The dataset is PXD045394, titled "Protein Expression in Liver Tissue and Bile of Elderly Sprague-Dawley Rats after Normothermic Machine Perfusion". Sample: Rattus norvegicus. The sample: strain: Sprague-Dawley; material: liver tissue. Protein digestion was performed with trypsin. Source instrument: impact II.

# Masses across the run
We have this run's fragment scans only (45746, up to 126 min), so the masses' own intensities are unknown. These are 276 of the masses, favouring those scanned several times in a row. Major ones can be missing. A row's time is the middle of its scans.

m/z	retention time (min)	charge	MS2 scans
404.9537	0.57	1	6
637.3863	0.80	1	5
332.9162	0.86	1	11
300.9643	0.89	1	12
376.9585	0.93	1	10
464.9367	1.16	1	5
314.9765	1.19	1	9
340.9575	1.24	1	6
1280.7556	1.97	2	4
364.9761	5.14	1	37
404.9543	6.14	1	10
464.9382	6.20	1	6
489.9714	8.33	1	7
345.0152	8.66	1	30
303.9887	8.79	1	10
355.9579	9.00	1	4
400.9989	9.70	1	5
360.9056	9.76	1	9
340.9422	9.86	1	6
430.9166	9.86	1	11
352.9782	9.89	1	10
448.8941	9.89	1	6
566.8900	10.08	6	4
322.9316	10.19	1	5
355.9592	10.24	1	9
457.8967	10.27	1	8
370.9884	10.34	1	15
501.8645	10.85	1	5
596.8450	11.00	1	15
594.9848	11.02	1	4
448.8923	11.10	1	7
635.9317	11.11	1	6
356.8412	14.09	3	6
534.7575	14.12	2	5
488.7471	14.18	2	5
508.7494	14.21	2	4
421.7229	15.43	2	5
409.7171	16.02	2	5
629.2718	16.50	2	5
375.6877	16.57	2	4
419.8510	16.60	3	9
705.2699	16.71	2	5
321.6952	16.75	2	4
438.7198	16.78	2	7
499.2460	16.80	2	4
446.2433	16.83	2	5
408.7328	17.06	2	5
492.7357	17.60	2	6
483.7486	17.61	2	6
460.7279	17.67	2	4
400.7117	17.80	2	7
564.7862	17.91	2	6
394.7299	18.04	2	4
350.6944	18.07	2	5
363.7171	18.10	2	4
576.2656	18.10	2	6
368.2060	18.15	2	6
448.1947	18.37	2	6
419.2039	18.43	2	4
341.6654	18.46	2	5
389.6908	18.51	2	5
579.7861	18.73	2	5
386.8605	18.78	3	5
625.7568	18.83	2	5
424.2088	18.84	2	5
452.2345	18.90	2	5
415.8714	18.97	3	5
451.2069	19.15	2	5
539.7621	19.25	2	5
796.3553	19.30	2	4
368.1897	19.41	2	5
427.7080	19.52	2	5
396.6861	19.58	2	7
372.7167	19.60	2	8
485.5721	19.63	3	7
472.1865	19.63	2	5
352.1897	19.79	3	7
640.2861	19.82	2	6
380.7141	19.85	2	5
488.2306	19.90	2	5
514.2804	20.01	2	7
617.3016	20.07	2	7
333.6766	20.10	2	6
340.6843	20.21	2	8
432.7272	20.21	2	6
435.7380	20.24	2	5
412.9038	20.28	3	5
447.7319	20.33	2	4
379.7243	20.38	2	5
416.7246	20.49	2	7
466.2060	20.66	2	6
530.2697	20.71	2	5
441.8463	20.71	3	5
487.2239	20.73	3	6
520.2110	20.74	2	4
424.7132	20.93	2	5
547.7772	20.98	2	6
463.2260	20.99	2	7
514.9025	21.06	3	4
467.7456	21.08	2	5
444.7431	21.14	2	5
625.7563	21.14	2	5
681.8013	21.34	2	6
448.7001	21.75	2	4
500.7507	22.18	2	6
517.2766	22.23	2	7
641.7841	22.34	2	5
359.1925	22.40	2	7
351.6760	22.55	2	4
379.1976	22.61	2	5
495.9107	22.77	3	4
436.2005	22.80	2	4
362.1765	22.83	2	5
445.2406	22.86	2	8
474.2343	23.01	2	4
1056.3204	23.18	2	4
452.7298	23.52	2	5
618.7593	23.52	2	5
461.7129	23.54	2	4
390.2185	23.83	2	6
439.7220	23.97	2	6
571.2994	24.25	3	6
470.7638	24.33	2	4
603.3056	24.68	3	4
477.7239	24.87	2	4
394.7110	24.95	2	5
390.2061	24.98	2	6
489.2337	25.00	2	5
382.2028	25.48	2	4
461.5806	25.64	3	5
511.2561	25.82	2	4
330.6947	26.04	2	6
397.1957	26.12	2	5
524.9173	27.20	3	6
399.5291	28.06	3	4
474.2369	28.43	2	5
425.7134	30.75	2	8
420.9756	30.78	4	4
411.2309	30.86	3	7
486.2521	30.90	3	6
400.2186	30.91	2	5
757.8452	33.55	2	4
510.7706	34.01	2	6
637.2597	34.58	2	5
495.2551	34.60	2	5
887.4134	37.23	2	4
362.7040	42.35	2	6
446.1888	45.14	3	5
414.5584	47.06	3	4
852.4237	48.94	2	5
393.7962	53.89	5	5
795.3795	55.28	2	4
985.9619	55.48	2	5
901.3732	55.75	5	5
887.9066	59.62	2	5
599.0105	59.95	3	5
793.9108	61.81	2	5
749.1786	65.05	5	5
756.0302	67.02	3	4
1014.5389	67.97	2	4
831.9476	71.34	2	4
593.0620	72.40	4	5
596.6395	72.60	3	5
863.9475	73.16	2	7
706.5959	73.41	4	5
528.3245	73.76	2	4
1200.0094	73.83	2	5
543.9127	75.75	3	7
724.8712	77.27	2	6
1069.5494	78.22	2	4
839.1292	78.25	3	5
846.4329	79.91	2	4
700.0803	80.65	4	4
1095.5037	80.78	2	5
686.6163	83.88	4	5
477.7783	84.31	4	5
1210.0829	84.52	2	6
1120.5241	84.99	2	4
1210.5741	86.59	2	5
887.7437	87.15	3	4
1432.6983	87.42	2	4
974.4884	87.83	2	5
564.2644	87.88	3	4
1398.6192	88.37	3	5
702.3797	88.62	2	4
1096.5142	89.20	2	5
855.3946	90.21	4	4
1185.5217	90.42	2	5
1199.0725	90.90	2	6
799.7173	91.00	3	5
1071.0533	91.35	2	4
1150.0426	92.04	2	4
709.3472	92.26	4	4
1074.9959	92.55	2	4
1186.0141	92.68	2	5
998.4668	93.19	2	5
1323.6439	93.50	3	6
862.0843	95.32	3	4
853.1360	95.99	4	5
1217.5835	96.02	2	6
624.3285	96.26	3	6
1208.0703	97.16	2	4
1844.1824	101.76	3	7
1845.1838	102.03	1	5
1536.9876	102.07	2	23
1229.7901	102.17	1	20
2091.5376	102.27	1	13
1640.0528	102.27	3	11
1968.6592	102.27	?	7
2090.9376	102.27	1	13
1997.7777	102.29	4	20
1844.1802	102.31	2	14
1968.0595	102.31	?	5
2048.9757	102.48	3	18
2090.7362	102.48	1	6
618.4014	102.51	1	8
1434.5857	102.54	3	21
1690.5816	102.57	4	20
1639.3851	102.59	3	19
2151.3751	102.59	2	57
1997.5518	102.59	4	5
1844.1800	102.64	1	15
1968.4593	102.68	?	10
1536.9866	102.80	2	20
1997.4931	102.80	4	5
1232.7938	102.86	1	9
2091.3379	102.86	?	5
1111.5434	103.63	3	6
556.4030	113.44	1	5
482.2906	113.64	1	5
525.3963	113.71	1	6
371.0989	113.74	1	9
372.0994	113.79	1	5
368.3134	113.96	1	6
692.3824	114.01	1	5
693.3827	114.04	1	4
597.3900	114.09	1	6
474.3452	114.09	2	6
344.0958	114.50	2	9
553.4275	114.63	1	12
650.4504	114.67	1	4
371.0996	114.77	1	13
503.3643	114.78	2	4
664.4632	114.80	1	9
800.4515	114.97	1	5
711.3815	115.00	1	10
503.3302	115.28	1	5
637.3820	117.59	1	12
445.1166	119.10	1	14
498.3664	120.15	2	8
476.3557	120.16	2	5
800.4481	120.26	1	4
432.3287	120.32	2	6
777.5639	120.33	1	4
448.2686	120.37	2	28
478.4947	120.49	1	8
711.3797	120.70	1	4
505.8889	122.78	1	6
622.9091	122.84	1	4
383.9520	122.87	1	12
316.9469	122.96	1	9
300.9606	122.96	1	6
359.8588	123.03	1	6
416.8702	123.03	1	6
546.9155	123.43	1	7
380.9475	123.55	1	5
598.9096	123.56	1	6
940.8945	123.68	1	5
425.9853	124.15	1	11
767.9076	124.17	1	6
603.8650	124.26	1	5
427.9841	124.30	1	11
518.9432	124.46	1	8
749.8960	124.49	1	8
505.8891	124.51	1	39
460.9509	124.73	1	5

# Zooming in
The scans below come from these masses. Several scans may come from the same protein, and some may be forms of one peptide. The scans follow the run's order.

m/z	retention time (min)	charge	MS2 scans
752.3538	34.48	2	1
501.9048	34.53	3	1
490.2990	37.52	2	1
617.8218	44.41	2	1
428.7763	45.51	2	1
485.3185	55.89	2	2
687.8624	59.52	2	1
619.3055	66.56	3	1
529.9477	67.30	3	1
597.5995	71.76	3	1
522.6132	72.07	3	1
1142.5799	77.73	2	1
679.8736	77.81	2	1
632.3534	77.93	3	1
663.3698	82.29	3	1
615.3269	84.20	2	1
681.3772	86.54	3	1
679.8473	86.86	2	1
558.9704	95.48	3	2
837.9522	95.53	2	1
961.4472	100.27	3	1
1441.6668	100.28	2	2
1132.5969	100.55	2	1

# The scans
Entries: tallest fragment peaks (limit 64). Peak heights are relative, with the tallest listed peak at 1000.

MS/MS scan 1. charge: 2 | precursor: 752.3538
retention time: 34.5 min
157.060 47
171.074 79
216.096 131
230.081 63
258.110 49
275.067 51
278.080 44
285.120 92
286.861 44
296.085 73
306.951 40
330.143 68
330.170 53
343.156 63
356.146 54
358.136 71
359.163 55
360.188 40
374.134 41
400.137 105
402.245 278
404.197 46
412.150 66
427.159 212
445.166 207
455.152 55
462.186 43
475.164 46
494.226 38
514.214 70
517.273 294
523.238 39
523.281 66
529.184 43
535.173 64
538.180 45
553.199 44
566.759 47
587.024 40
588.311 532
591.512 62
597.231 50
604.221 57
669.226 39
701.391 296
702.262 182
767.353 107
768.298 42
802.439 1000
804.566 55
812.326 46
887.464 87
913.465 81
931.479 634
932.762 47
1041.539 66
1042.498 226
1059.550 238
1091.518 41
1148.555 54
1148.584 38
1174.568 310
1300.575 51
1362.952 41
Peak annotations:
y3 +NIR 402.245
y4 +D 517.273
y5 +A 588.311
y6 +L 701.391
y7 +T 802.439
y8 +E 931.479
y9 +Q 1059.550
y10 +D 1174.568
b3 +SGA 216.096
b4 +N 330.143
b5 +D 445.166
b7 +QE 702.262
y8-H2O 913.465
y9-H2O 1041.539
y9-NH3 1042.498
b5-H2O 427.159
int(QE) 258.110
int(NDQ) 358.136
Top hit: SGANDQETLADNIR
Reliability: 0.99
From: 2-Hydroxyacid oxidase 1 (Hao1, B0BNF9)

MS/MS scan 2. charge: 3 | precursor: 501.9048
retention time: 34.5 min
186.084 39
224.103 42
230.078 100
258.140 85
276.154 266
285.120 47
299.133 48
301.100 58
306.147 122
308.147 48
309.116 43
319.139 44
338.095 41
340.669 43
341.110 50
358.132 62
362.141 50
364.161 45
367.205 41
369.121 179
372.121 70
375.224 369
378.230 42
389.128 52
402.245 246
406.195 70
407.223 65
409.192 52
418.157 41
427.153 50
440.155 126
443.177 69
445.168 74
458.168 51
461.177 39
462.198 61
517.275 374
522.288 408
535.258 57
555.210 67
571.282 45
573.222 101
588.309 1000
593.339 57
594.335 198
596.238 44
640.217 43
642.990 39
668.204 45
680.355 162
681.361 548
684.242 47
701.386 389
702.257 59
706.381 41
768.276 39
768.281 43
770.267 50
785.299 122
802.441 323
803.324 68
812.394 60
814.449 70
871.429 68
The same neutral mass as scan 1, in a different charge state and at about the same time. Recurring here: scan 1's b5, b7, y3, y4, y5, y6 and y7.
Peak annotations:
y3 +NIR 402.245
y4 +D 517.275
y5 +A 588.309
y6 +L 701.386
y7 +T 802.441
b5 445.168
b6 +Q 573.222
b7 +E 702.257
b8 +T 803.324
y5-NH3 571.282
b5-H2O 427.153
b6-H2O 555.210
b8-H2O 785.299
Top hit: SGANDQETLADNIR
Reliability: 0.99
From: 2-Hydroxyacid oxidase 1 (Hao1, B0BNF9)

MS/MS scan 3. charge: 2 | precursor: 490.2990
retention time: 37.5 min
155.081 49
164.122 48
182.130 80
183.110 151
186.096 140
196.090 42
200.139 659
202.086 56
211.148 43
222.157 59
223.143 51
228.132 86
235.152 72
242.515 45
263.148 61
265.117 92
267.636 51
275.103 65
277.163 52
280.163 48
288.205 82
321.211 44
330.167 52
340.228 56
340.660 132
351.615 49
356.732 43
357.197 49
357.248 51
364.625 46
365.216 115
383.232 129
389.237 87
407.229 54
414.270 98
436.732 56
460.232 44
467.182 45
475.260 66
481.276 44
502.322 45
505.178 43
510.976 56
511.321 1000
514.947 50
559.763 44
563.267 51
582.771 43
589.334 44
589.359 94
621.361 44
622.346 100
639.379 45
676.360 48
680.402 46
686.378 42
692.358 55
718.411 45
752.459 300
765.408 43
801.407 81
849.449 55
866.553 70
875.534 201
Peak annotations:
y3 +PIK 357.248
y4 +G 414.270
y5 +P 511.321
y6 +Q 639.379
y7 +I 752.459
b2 +NI 228.132
y6-NH3 622.346
a2 200.139
int(PG) 155.081
int(PGPI) 365.216
Top hit: NIIQPGPIK
Reliability: 0.99
From: 2,4-dienoyl-CoA reductase [(3E)-enoyl-CoA-producing], mitochondrial (Decr1, Q64591)

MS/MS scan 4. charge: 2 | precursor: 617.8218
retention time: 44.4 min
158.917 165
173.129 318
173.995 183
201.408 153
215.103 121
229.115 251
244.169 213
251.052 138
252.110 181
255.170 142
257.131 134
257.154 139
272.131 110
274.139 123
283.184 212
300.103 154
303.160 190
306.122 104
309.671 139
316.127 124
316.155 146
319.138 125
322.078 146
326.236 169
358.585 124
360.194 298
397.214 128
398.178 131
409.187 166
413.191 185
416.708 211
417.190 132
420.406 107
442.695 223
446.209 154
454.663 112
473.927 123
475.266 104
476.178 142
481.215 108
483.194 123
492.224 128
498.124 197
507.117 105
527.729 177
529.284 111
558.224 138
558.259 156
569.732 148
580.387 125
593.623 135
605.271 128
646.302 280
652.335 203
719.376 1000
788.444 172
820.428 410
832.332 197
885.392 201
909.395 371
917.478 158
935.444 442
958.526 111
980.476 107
Peak annotations:
y6 719.376
y6^2 360.194
y7 +T 820.428
y8 +D 935.444
y2-NH3 272.131
y5-NH3^2 303.160
b4-H2O 397.214
a2 173.129
Top hit: VTVDTPYLGNR
Reliability: 0.45
From: 2-Hydroxyacid oxidase 1 (Hao1, B0BNF9), if the peptide is right

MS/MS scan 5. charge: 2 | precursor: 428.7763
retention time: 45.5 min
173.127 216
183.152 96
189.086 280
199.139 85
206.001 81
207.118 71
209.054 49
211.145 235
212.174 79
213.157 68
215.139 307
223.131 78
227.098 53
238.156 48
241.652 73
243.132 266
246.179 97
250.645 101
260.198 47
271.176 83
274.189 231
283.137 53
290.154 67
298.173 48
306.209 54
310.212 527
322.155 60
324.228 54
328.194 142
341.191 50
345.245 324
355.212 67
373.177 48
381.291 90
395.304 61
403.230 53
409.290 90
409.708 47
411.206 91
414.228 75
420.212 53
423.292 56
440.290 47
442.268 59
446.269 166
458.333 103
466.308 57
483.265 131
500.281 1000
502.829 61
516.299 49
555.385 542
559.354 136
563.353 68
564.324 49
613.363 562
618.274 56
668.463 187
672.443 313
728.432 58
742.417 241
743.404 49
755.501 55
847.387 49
Peak annotations:
y2 +VK 246.179
y3 +V 345.245
y4 +I 458.333
y5 +P 555.385
y6 +L 668.463
y7 +S 755.501
b2 +TS 189.086
Top hit: TSLPIVVK
Reliability: 0.99
From: 2-Hydroxyacid oxidase 1 (Hao1, B0BNF9)

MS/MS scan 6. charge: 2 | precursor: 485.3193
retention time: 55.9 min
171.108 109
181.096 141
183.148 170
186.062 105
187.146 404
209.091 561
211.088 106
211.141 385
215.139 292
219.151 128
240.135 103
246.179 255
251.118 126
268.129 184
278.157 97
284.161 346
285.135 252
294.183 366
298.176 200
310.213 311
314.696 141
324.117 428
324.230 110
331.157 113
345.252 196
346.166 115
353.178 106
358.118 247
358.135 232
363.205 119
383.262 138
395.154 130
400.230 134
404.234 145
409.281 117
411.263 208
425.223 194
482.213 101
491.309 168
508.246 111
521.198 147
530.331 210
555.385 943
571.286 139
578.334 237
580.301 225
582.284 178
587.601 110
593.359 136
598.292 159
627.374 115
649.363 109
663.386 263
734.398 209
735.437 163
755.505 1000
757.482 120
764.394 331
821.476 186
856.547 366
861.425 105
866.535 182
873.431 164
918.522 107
Compared with scan 5, this peptide measures about 113.09 Da heavier. Shared peaks include that scan's y2, y3, y5 and y7.
Peak annotations:
y2 +VK 246.179
y3 +V 345.252
y5 +PI 555.385
y7 +SL 755.505
y8 +T 856.547
b2 +LT 215.139
b3-H2O 284.161
a2 187.146
int(SLP) 298.176
int(PIV) 310.213
int(LPI) 324.230
int(PIVV) 409.281
int(SLPI) 411.263
Top hit: LTSLPIVVK
Reliability: 0.99
From: 2-Hydroxyacid oxidase 1 (Hao1, B0BNF9)

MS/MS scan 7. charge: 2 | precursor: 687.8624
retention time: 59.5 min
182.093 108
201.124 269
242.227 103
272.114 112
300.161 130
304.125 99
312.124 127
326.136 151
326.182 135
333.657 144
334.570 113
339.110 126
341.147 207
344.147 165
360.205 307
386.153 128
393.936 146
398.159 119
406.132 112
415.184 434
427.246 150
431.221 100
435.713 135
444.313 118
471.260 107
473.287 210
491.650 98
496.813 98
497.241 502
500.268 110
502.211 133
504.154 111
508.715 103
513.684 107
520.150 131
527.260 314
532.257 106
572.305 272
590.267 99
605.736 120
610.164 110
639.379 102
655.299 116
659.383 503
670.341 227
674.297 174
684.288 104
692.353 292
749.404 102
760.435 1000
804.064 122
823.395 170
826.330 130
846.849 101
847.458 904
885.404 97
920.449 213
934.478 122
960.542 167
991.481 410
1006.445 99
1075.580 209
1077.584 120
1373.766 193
Peak annotations:
y3 +GQR 360.205
y4 +L 473.287
y6 +SV 659.383
y7 +T 760.435
y8 +S 847.458
y9 +L 960.542
y10 +D 1075.580
b3 +ADI 300.161
b4 +D 415.184
int(DID) 344.147
Top hit: ADIDLSTSVLGQR
Reliability: 0.99
From: 2-Hydroxyacid oxidase 1 (Hao1, B0BNF9)

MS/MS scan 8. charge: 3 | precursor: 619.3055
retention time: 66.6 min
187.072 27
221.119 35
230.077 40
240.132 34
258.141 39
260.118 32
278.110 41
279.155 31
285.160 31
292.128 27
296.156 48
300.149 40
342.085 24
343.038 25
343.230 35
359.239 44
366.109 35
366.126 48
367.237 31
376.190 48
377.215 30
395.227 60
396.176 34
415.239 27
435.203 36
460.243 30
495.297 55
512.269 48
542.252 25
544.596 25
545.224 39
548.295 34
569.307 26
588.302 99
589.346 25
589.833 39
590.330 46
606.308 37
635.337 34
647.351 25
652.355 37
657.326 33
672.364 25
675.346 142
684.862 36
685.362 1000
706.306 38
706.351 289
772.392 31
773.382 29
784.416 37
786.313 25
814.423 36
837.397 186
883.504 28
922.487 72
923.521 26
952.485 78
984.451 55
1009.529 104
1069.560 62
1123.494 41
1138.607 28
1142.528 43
Peak annotations:
y8 922.487
y9 +S 1009.529
y11^2 +FL 635.337
b3 +DGG 230.077
Top hit: DGGEEVFLSGEFNSLKK
Reliability: 0.55
From: 2,4-dienoyl-CoA reductase [(3E)-enoyl-CoA-producing], mitochondrial (Decr1, Q64591), if the peptide is right

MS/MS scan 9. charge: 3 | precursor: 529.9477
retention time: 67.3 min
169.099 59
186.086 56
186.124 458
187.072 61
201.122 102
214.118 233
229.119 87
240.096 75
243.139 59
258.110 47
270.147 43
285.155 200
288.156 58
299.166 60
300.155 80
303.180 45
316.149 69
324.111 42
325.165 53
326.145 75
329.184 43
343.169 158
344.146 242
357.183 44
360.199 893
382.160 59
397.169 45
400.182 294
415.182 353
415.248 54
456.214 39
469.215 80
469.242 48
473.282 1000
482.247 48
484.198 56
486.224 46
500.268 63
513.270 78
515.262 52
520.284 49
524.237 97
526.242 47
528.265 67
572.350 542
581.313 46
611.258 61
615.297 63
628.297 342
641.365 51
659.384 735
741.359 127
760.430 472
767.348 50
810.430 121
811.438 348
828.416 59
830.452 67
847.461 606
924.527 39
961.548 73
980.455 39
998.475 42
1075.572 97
Against scan 7, this peptide measures about 213.11 Da heavier. The peaks in common include that scan's y3, y4, y6, y7, y8 and y10. Moved by the same mass: that scan's b3 to 513.270 (b5 here), b4 to 628.297 (b6 here).
Peak annotations:
y2 +QR 303.180
y3 +G 360.199
y4 +L 473.282
y5 +V 572.350
y6 +S 659.384
y7 +T 760.430
y8 +S 847.461
y10 +DL 1075.572
b2 +NV 214.118
b3 +A 285.155
b4 +D 400.182
b5 +I 513.270
b6 +D 628.297
b8 +LS 828.416
y3-NH3 343.169
y6-H2O 641.365
b6-NH3 611.258
b10-H2O 998.475
a2 186.124
int(GQ) 186.086
int(AD) 187.072
int(LS) 201.122
int(DI) 229.119
int(TSV-H2O) 270.147
int(TSV) 288.156
int(ADI) 300.155
int(DLS) 316.149
int(DID) 344.146
int(ADID) 415.182
Top hit: NVADIDLSTSVLGQR
Reliability: 0.99
From: 2-Hydroxyacid oxidase 1 (Hao1, B0BNF9)

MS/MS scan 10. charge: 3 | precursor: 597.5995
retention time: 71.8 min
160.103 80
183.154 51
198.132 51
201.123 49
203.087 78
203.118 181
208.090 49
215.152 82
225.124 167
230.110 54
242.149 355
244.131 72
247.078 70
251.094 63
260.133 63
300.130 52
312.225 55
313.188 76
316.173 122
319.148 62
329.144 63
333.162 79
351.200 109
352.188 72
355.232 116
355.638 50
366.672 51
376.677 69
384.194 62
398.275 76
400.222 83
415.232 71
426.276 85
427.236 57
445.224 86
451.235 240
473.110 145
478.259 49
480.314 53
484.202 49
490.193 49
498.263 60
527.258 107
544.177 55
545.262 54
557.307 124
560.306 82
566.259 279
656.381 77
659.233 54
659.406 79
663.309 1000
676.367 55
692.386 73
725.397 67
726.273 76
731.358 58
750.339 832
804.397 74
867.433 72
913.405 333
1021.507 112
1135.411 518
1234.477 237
Peak annotations: no assignments
Top hit: unassigned

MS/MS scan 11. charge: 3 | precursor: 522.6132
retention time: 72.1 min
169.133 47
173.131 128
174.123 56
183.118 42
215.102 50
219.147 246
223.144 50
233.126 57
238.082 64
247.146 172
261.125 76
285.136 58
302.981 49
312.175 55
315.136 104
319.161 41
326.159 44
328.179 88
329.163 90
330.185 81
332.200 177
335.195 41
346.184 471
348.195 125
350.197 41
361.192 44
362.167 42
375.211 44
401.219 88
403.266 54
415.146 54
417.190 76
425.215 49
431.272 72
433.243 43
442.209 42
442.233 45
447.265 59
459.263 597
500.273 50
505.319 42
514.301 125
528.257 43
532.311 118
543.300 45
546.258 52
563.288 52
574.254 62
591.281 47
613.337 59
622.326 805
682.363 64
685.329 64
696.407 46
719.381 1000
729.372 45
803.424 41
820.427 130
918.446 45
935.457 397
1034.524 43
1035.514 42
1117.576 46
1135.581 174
Peak annotations:
y3 +GNR 346.184
y4 +L 459.263
y5 +Y 622.326
y6 +P 719.381
y7 +T 820.427
y8 +D 935.457
y9 +V 1034.524
y10 +T 1135.581
b3 +AIF 332.200
b4 +V 431.272
b5 +T 532.311
y3-NH3 329.163
y4-NH3 442.233
y8-NH3 918.446
y10-H2O 1117.576
y12-H2O^2 682.363
b5-H2O 514.301
a4 403.266
int(VD) 215.102
int(FV-CO) 219.147
int(PY-CO) 233.126
int(FV) 247.146
int(PY) 261.125
int(TPY) 362.167
Top hit: AIFVTVDTPYLGNR
Reliability: 0.99
From: 2-Hydroxyacid oxidase 1 (Hao1, B0BNF9)

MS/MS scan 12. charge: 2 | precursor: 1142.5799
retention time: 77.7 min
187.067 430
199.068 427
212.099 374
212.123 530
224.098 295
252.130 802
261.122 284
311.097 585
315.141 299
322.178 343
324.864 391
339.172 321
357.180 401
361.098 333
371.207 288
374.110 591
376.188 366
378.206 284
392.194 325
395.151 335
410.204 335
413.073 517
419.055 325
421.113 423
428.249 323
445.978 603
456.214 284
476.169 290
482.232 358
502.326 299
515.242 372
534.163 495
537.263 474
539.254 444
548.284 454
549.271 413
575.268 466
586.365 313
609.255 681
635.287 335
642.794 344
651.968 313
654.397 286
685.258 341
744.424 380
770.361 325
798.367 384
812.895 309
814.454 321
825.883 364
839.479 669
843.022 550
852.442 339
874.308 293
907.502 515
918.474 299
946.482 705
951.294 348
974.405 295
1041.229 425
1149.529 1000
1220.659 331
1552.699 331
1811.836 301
Peak annotations: no assignments
Top hit: none found

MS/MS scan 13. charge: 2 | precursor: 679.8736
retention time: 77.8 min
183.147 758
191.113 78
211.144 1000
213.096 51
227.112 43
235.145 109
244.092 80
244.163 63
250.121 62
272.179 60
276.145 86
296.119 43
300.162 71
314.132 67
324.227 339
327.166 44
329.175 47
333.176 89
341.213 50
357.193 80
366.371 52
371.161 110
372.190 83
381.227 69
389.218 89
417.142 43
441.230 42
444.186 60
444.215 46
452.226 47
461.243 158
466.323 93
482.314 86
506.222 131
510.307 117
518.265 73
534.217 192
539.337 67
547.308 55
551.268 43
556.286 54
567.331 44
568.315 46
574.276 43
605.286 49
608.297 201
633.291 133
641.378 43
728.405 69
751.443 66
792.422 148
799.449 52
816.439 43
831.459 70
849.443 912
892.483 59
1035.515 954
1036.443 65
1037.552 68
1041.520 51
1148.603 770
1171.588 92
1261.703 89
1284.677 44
Peak annotations:
y3 +GEK 333.176
y4 +Q 461.243
y5 +F 608.297
y7 +LA 792.422
y8 +G 849.443
y9 +W 1035.515
y9^2 518.265
y10 +I 1148.603
y11 +I 1261.703
b2 +PI 211.144
b3 +I 324.227
b4 +W 510.307
b5 +G 567.331
b7 +LA 751.443
y4-NH3 444.215
a2 183.147
a4 482.314
a5 539.337
int(IWG) 357.193
int(GLAF) 389.218
Top hit: PIIWGLAFQGEK
Reliability: 0.99
From: 2-Hydroxyacid oxidase 1 (Hao1, B0BNF9)

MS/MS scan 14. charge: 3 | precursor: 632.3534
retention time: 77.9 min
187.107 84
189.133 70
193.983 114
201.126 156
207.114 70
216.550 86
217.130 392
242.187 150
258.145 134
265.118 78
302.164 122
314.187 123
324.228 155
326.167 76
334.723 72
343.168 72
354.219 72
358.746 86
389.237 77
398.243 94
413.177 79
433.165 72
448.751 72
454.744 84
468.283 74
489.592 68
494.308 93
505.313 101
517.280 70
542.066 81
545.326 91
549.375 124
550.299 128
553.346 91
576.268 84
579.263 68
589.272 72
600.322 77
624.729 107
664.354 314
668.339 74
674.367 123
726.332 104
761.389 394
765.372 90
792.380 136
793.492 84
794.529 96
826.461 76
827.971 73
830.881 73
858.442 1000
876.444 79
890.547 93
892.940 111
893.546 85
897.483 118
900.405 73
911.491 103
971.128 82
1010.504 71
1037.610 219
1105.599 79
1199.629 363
Peak annotations:
y5 550.299
y6 +N 664.354
y7 +P 761.389
y8 +P 858.442
y11 +PML 1199.629
y11^2 600.322
b7 793.492
b9 +ML 1037.610
y2-NH3 187.107
a2 217.130
a3 314.187
int(PIL) 324.228
int(PPILK) 549.375
Top hit: FPPILKPMLPPNAFQGK
Reliability: 0.90
From: 2,4-dienoyl-CoA reductase [(3E)-enoyl-CoA-producing], mitochondrial (Decr1, Q64591)

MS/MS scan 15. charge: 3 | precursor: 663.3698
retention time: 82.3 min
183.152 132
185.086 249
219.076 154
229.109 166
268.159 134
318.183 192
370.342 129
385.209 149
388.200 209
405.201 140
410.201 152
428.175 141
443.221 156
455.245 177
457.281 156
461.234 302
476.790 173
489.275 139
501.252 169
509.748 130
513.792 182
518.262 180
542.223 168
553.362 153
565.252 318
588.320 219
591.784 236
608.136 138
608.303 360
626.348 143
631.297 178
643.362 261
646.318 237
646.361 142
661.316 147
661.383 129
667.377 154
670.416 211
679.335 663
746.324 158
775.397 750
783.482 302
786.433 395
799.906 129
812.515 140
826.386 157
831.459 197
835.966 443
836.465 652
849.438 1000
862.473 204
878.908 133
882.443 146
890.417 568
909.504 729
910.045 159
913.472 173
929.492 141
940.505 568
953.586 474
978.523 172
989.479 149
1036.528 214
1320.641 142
Compared with scan 13, the neutral mass is about 629.35 Da heavier. Shared peaks include that scan's y4, y5, y8 and y9^2. Shifted by that mass: scan 13's b3 to 953.586 (b9 here).
Peak annotations:
y4 461.234
y5 +F 608.303
y6 +A 679.335
y8 +GL 849.438
y9^2 +W 518.262
y14^2 786.433
y15^2 +V 835.966
y16^2 +F 909.504
b3 +AVF 318.183
b9 953.586
y4-H2O 443.221
y6-H2O 661.316
y7-NH3 775.397
y7-NH3^2 388.200
y9-NH3^2 509.748
y15^2 13C 836.465
Top hit: AVFVGRPIIWGLAFQGEK
Reliability: 0.90
From: 2-Hydroxyacid oxidase 1 (Hao1, B0BNF9)
Probable co-eluting peptide: AIAELGIYPAVDPLDSTSR/3 at m/z 663.35, with y5 565.252, b8 831.459, y8 890.417, y9 989.479, y12 1320.641

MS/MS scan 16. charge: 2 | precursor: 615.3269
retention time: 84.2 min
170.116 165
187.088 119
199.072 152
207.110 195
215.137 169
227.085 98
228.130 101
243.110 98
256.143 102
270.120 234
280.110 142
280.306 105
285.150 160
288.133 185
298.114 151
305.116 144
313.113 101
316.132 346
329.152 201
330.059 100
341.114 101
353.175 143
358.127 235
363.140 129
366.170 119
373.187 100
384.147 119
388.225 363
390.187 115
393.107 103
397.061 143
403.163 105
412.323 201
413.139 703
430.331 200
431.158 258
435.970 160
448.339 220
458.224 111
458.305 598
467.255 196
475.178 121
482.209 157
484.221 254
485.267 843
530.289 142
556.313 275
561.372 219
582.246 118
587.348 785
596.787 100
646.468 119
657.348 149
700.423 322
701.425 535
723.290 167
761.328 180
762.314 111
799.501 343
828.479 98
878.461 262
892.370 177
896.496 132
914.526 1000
Peak annotations:
y4 458.305
y5 +E 587.348
y6 +I 700.423
y7 +V 799.501
y8 +D 914.526
b2 +EW 316.132
b3 +D 431.158
b2-H2O 298.114
b3-H2O 413.139
a2 288.133
a3 403.163
Top hit: EWDVIEGLIR
Reliability: 0.99
From: 2,4-dienoyl-CoA reductase [(3E)-enoyl-CoA-producing], mitochondrial (Decr1, Q64591)

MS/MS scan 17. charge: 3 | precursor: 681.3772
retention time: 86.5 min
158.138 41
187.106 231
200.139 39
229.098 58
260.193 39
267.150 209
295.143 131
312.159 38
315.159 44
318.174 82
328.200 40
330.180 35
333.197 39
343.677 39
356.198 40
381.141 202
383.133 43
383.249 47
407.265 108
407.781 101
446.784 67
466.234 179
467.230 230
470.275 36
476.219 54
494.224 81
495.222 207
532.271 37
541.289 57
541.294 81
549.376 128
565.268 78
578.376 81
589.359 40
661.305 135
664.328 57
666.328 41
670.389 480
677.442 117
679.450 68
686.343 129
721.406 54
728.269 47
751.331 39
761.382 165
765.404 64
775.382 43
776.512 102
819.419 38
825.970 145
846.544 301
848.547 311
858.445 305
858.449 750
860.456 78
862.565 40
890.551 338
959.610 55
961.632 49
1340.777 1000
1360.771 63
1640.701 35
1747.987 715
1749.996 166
Peak annotations:
y7 761.382
y8 +P 858.445
y15^2 825.970
y16 +P 1747.987
b2 +FF 295.143
y2-NH3 187.106
b12-H2O 1360.771
a2 267.150
int(LKPM) 470.275
int(PPILK) 549.376
Top hit: FFPPILKPMLPPNAFQGK
Reliability: 0.90
From: 2,4-dienoyl-CoA reductase [(3E)-enoyl-CoA-producing], mitochondrial (Decr1, Q64591)

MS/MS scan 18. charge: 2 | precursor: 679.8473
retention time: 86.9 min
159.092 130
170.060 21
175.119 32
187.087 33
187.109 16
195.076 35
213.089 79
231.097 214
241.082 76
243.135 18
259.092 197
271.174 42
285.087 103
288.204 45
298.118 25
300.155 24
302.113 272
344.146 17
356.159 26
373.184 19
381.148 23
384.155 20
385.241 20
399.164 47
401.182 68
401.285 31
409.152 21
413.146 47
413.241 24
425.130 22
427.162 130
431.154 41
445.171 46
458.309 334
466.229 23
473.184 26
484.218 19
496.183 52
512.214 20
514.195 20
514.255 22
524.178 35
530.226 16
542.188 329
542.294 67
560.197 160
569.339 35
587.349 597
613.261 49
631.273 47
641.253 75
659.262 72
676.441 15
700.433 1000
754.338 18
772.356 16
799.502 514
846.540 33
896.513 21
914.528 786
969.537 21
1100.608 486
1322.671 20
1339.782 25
Against scan 16, the neutral mass is about 129.04 Da heavier. Recurring here: that scan's y4, y5, y6, y7 and y8. Shifted by that mass: that scan's b2 to 445.171 (b3 here), b3 to 560.197 (b4 here).
Peak annotations:
y1 +R 175.119
y2 +I 288.204
y3 +L 401.285
y4 +G 458.309
y5 +E 587.349
y6 +I 700.433
y7 +V 799.502
y8 +D 914.528
y9 +W 1100.608
b2 +EE 259.092
b3 +W 445.171
b4 +D 560.197
b5 +V 659.262
b6 +I 772.356
y2-NH3 271.174
y5-H2O 569.339
y8-H2O 896.513
y9-NH3^2 542.294
b2-H2O 241.082
b3-H2O 427.162
b4-H2O 542.188
b5-H2O 641.253
b6-H2O 754.338
a2 231.097
a5 631.273
int(IE) 243.135
int(IEG) 300.155
int(WD) 302.113
int(WDV) 401.182
int(EWD-H2O) 413.146
int(IEGL) 413.241
int(EWD) 431.154
int(EWDV) 530.226
imm(W) 159.092
Top hit: EEWDVIEGLIR
Reliability: 0.99
From: 2,4-dienoyl-CoA reductase [(3E)-enoyl-CoA-producing], mitochondrial (Decr1, Q64591)

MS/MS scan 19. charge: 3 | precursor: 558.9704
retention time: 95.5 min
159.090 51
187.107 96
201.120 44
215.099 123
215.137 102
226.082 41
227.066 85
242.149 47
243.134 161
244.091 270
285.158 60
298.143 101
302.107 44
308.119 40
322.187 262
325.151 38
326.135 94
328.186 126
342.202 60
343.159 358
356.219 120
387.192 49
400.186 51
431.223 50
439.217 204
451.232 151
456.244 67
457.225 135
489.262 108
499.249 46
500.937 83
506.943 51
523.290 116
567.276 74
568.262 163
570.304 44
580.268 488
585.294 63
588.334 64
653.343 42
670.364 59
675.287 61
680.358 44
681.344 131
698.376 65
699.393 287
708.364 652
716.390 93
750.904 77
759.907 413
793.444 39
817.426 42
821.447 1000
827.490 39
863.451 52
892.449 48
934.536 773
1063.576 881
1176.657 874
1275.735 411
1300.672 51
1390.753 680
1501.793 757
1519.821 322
Peak annotations:
y2 +FR 322.187
y3 +E 451.232
y4 +E 580.268
y5 +K 708.364
y6 +L 821.447
y7 +I 934.536
y8 +E 1063.576
y9 +L 1176.657
y10 +V 1275.735
y11 +D 1390.753
y12^2 +Q 759.907
y12^3 506.943
b3 +GVQ 285.158
b4 +D 400.186
b5 +V 499.249
b13^2 750.904
y8-H2O^2 523.290
y12-NH3 1501.793
int(LE-CO) 215.137
int(LE) 243.134
int(QD) 244.091
int(DVL) 328.186
int(VLE) 342.202
int(VQD) 343.159
int(LEI) 356.219
int(QDVL) 456.244
int(DVLE) 457.225
Top hit: GVQDVLEILKEEFR
Reliability: 0.99
From: 2-Hydroxyacid oxidase 1 (Hao1, B0BNF9)

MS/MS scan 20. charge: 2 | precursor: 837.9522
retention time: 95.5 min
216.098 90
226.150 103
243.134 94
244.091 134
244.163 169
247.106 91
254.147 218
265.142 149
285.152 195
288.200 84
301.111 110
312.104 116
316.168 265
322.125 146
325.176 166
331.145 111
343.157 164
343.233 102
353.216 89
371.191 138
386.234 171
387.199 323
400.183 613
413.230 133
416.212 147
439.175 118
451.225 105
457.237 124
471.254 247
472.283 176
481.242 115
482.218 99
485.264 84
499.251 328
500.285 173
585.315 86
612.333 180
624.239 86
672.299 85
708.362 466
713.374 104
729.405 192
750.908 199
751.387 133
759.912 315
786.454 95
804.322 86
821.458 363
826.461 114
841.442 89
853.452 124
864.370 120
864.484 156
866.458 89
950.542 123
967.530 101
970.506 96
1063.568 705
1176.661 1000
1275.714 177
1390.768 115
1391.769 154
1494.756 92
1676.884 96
Same neutral mass as scan 19, in a different charge state and at about the same time. Shared peaks include scan 19's y3, y5, y6, y8, y9, y10, y11 and y12^2.
Peak annotations:
y3 +EFR 451.225
y5 +KE 708.362
y6 +L 821.458
y8 +EI 1063.568
y9 +L 1176.661
y10 +V 1275.714
y11 +D 1390.768
y12^2 +Q 759.912
b3 +GVQ 285.152
b4 +D 400.183
b5 +V 499.251
b6 +L 612.333
b9 +EIL 967.530
b13^2 750.908
y12-NH3^2 751.387
b5-H2O 481.242
b5-NH3 482.218
a5 471.254
int(QD-CO) 216.098
int(LE) 243.134
int(QD) 244.091
y11 13C 1391.769
Top hit: GVQDVLEILKEEFR
Reliability: 0.99
From: 2-Hydroxyacid oxidase 1 (Hao1, B0BNF9)

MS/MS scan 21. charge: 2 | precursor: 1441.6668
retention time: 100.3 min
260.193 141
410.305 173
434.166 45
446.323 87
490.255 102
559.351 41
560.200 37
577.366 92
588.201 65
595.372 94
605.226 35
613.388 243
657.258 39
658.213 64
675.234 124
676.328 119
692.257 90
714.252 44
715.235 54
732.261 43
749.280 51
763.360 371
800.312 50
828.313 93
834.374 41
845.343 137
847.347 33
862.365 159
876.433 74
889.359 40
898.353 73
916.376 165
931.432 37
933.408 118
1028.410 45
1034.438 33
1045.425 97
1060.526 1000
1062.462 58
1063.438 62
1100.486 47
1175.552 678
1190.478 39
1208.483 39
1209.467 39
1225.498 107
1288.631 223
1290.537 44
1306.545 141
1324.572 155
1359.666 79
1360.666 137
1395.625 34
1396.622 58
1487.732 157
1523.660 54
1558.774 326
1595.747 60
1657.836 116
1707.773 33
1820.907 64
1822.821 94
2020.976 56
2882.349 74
Peak annotations:
y2 +IK 260.193
y4 +DD 490.255
y5 +W 676.328
y6 +S 763.360
y7 +L 876.433
y9 +PS 1060.526
y10 +D 1175.552
y11 +I 1288.631
y12 +A 1359.666
y13 +Q 1487.732
y14 +A 1558.774
y15 +V 1657.836
y16 +Y 1820.907
y18 +AE 2020.976
b6 605.226
b7 +S 692.257
b8 +G 749.280
b9 +L 862.365
b10 +A 933.408
b11 +E 1062.462
b12 +Y 1225.498
b13 +V 1324.572
b14 +A 1395.625
b15 +Q 1523.660
b17 +AI 1707.773
b18 +D 1822.821
b6-NH3 588.201
b7-NH3 675.234
b8-NH3 732.261
b9-NH3 845.343
b10-NH3 916.376
b11-NH3 1045.425
b12-NH3 1208.483
b13-H2O 1306.545
a9 834.374
prec 2882.349
int(NFGD) 434.166
b14 13C 1396.622
Top hit: GNFGDNSGLAEYVAQAIDPSLSWDDIK
Reliability: 0.98
From: 2-Hydroxyacid oxidase 1 (Hao1, B0BNF9)

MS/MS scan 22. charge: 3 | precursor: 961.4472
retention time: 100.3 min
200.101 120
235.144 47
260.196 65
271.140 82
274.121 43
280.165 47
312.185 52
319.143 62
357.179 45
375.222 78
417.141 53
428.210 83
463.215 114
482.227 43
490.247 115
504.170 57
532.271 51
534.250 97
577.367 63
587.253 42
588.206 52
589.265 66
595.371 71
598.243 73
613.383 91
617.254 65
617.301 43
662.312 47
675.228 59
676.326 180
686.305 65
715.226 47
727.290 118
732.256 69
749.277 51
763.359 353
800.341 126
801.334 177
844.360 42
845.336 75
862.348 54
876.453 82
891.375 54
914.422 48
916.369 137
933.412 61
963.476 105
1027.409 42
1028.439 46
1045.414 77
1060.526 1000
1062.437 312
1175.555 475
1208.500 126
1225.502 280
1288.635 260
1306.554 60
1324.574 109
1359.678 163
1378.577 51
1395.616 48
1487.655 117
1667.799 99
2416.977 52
Same neutral mass as scan 21, at another charge and at about the same time. Shared peaks include that scan's y4, y5, y6, y7, y9, y10, y11 and y12.
Peak annotations:
y2 +IK 260.196
y3 +D 375.222
y4 +D 490.247
y5 +W 676.326
y6 +S 763.359
y7 +L 876.453
y8 +S 963.476
y9 +P 1060.526
y10 +D 1175.555
y11 +I 1288.635
y12 +A 1359.678
b3 +GNF 319.143
b8 749.277
b10 +LA 933.412
b11 +E 1062.437
b12 +Y 1225.502
b13 +V 1324.574
b14 +A 1395.616
b6-NH3 588.206
b7-NH3 675.228
b8-NH3 732.256
b9-H2O 844.360
b9-NH3 845.336
b10-NH3 916.369
b11-NH3 1045.414
b12-NH3 1208.500
b13-H2O 1306.554
b14-NH3 1378.577
int(AQ) 200.101
int(AQA) 271.140
int(WDD) 417.141
int(QAID) 428.210
int(AEYV) 463.215
int(SWDD) 504.170
Top hit: GNFGDNSGLAEYVAQAIDPSLSWDDIK
Reliability: 0.99
From: 2-Hydroxyacid oxidase 1 (Hao1, B0BNF9)

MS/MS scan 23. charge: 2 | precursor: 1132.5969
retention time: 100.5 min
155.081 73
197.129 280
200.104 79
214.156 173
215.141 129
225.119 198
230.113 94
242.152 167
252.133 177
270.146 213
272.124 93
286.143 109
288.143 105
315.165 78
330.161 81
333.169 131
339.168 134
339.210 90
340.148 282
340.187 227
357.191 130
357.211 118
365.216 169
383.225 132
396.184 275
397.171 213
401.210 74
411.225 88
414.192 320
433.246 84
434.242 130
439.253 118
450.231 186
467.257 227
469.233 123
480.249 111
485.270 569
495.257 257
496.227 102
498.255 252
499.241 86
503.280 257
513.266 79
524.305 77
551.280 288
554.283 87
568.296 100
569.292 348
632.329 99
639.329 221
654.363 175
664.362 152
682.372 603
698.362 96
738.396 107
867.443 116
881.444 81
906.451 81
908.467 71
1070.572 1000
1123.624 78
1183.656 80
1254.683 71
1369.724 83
Peak annotations:
y5 503.280
y6 +E 632.329
y10 1070.572
y11 +L 1183.656
y12 +A 1254.683
y13 +D 1369.724
b2 +QL 242.152
b4 +DG 414.192
b5 +V 513.266
y3-H2O 315.165
y5-H2O 485.270
b3-H2O 339.168
b3-NH3 340.148
b4-H2O 396.184
b4-NH3 397.171
b5-H2O 495.257
a2 214.156
int(PAT-H2O) 252.133
int(PAT) 270.146
int(DGV) 272.124
int(LPE) 340.187
int(ALPE) 411.225
int(PEIV) 439.253
int(PATID) 498.255
int(PEIVE) 568.296
int(PATIDA) 569.292
Top hit: QLDGVPATIDALPEIVEAVEGK
Reliability: 0.90
From: 2-Hydroxyacid oxidase 1 (Hao1, B0BNF9)

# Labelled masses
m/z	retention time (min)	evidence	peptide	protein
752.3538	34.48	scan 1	SGANDQETLADNIR	Hao1
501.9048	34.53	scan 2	SGANDQETLADNIR	Hao1
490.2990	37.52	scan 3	NIIQPGPIK	Decr1
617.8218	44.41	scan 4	VTVDTPYLGNR (only a guess)	Hao1, if the peptide is right
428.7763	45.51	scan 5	TSLPIVVK	Hao1
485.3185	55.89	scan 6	LTSLPIVVK	Hao1
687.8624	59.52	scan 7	ADIDLSTSVLGQR	Hao1
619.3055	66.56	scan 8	DGGEEVFLSGEFNSLKK (uncertain)	Decr1, if the peptide is right
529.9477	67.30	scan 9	NVADIDLSTSVLGQR	Hao1
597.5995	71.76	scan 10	unassigned	-
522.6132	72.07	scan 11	AIFVTVDTPYLGNR	Hao1
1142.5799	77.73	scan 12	unassigned	-
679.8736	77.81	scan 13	PIIWGLAFQGEK	Hao1
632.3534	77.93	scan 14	FPPILKPMLPPNAFQGK	Decr1
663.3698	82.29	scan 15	AVFVGRPIIWGLAFQGEK	Hao1
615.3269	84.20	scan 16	EWDVIEGLIR	Decr1
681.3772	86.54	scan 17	FFPPILKPMLPPNAFQGK	Decr1
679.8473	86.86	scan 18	EEWDVIEGLIR	Decr1
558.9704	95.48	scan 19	GVQDVLEILKEEFR	Hao1
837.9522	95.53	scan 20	GVQDVLEILKEEFR	Hao1
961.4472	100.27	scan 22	GNFGDNSGLAEYVAQAIDPSLSWDDIK	Hao1
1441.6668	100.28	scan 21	GNFGDNSGLAEYVAQAIDPSLSWDDIK	Hao1
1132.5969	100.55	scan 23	QLDGVPATIDALPEIVEAVEGK	Hao1

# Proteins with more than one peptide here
- Scans 1, 2, 5, 6, 7, 9, 11, 13, 15, 19, 20, 21, 22 and 23: 11 peptides of 2-Hydroxyacid oxidase 1 (Hao1, B0BNF9). These scans cover residues 29-42, 56-70, 154-167, 197-223, 228-236, 264-285 and 310-341 of its 370 residues. Scan 4 may belong here too.
- Scans 3, 14, 16, 17 and 18: 5 peptides of 2,4-dienoyl-CoA reductase [(3E)-enoyl-CoA-producing], mitochondrial (Decr1, Q64591). These scans cover residues 43-60, 236-244 and 320-330 of its 335 residues. Scan 8 may belong here too.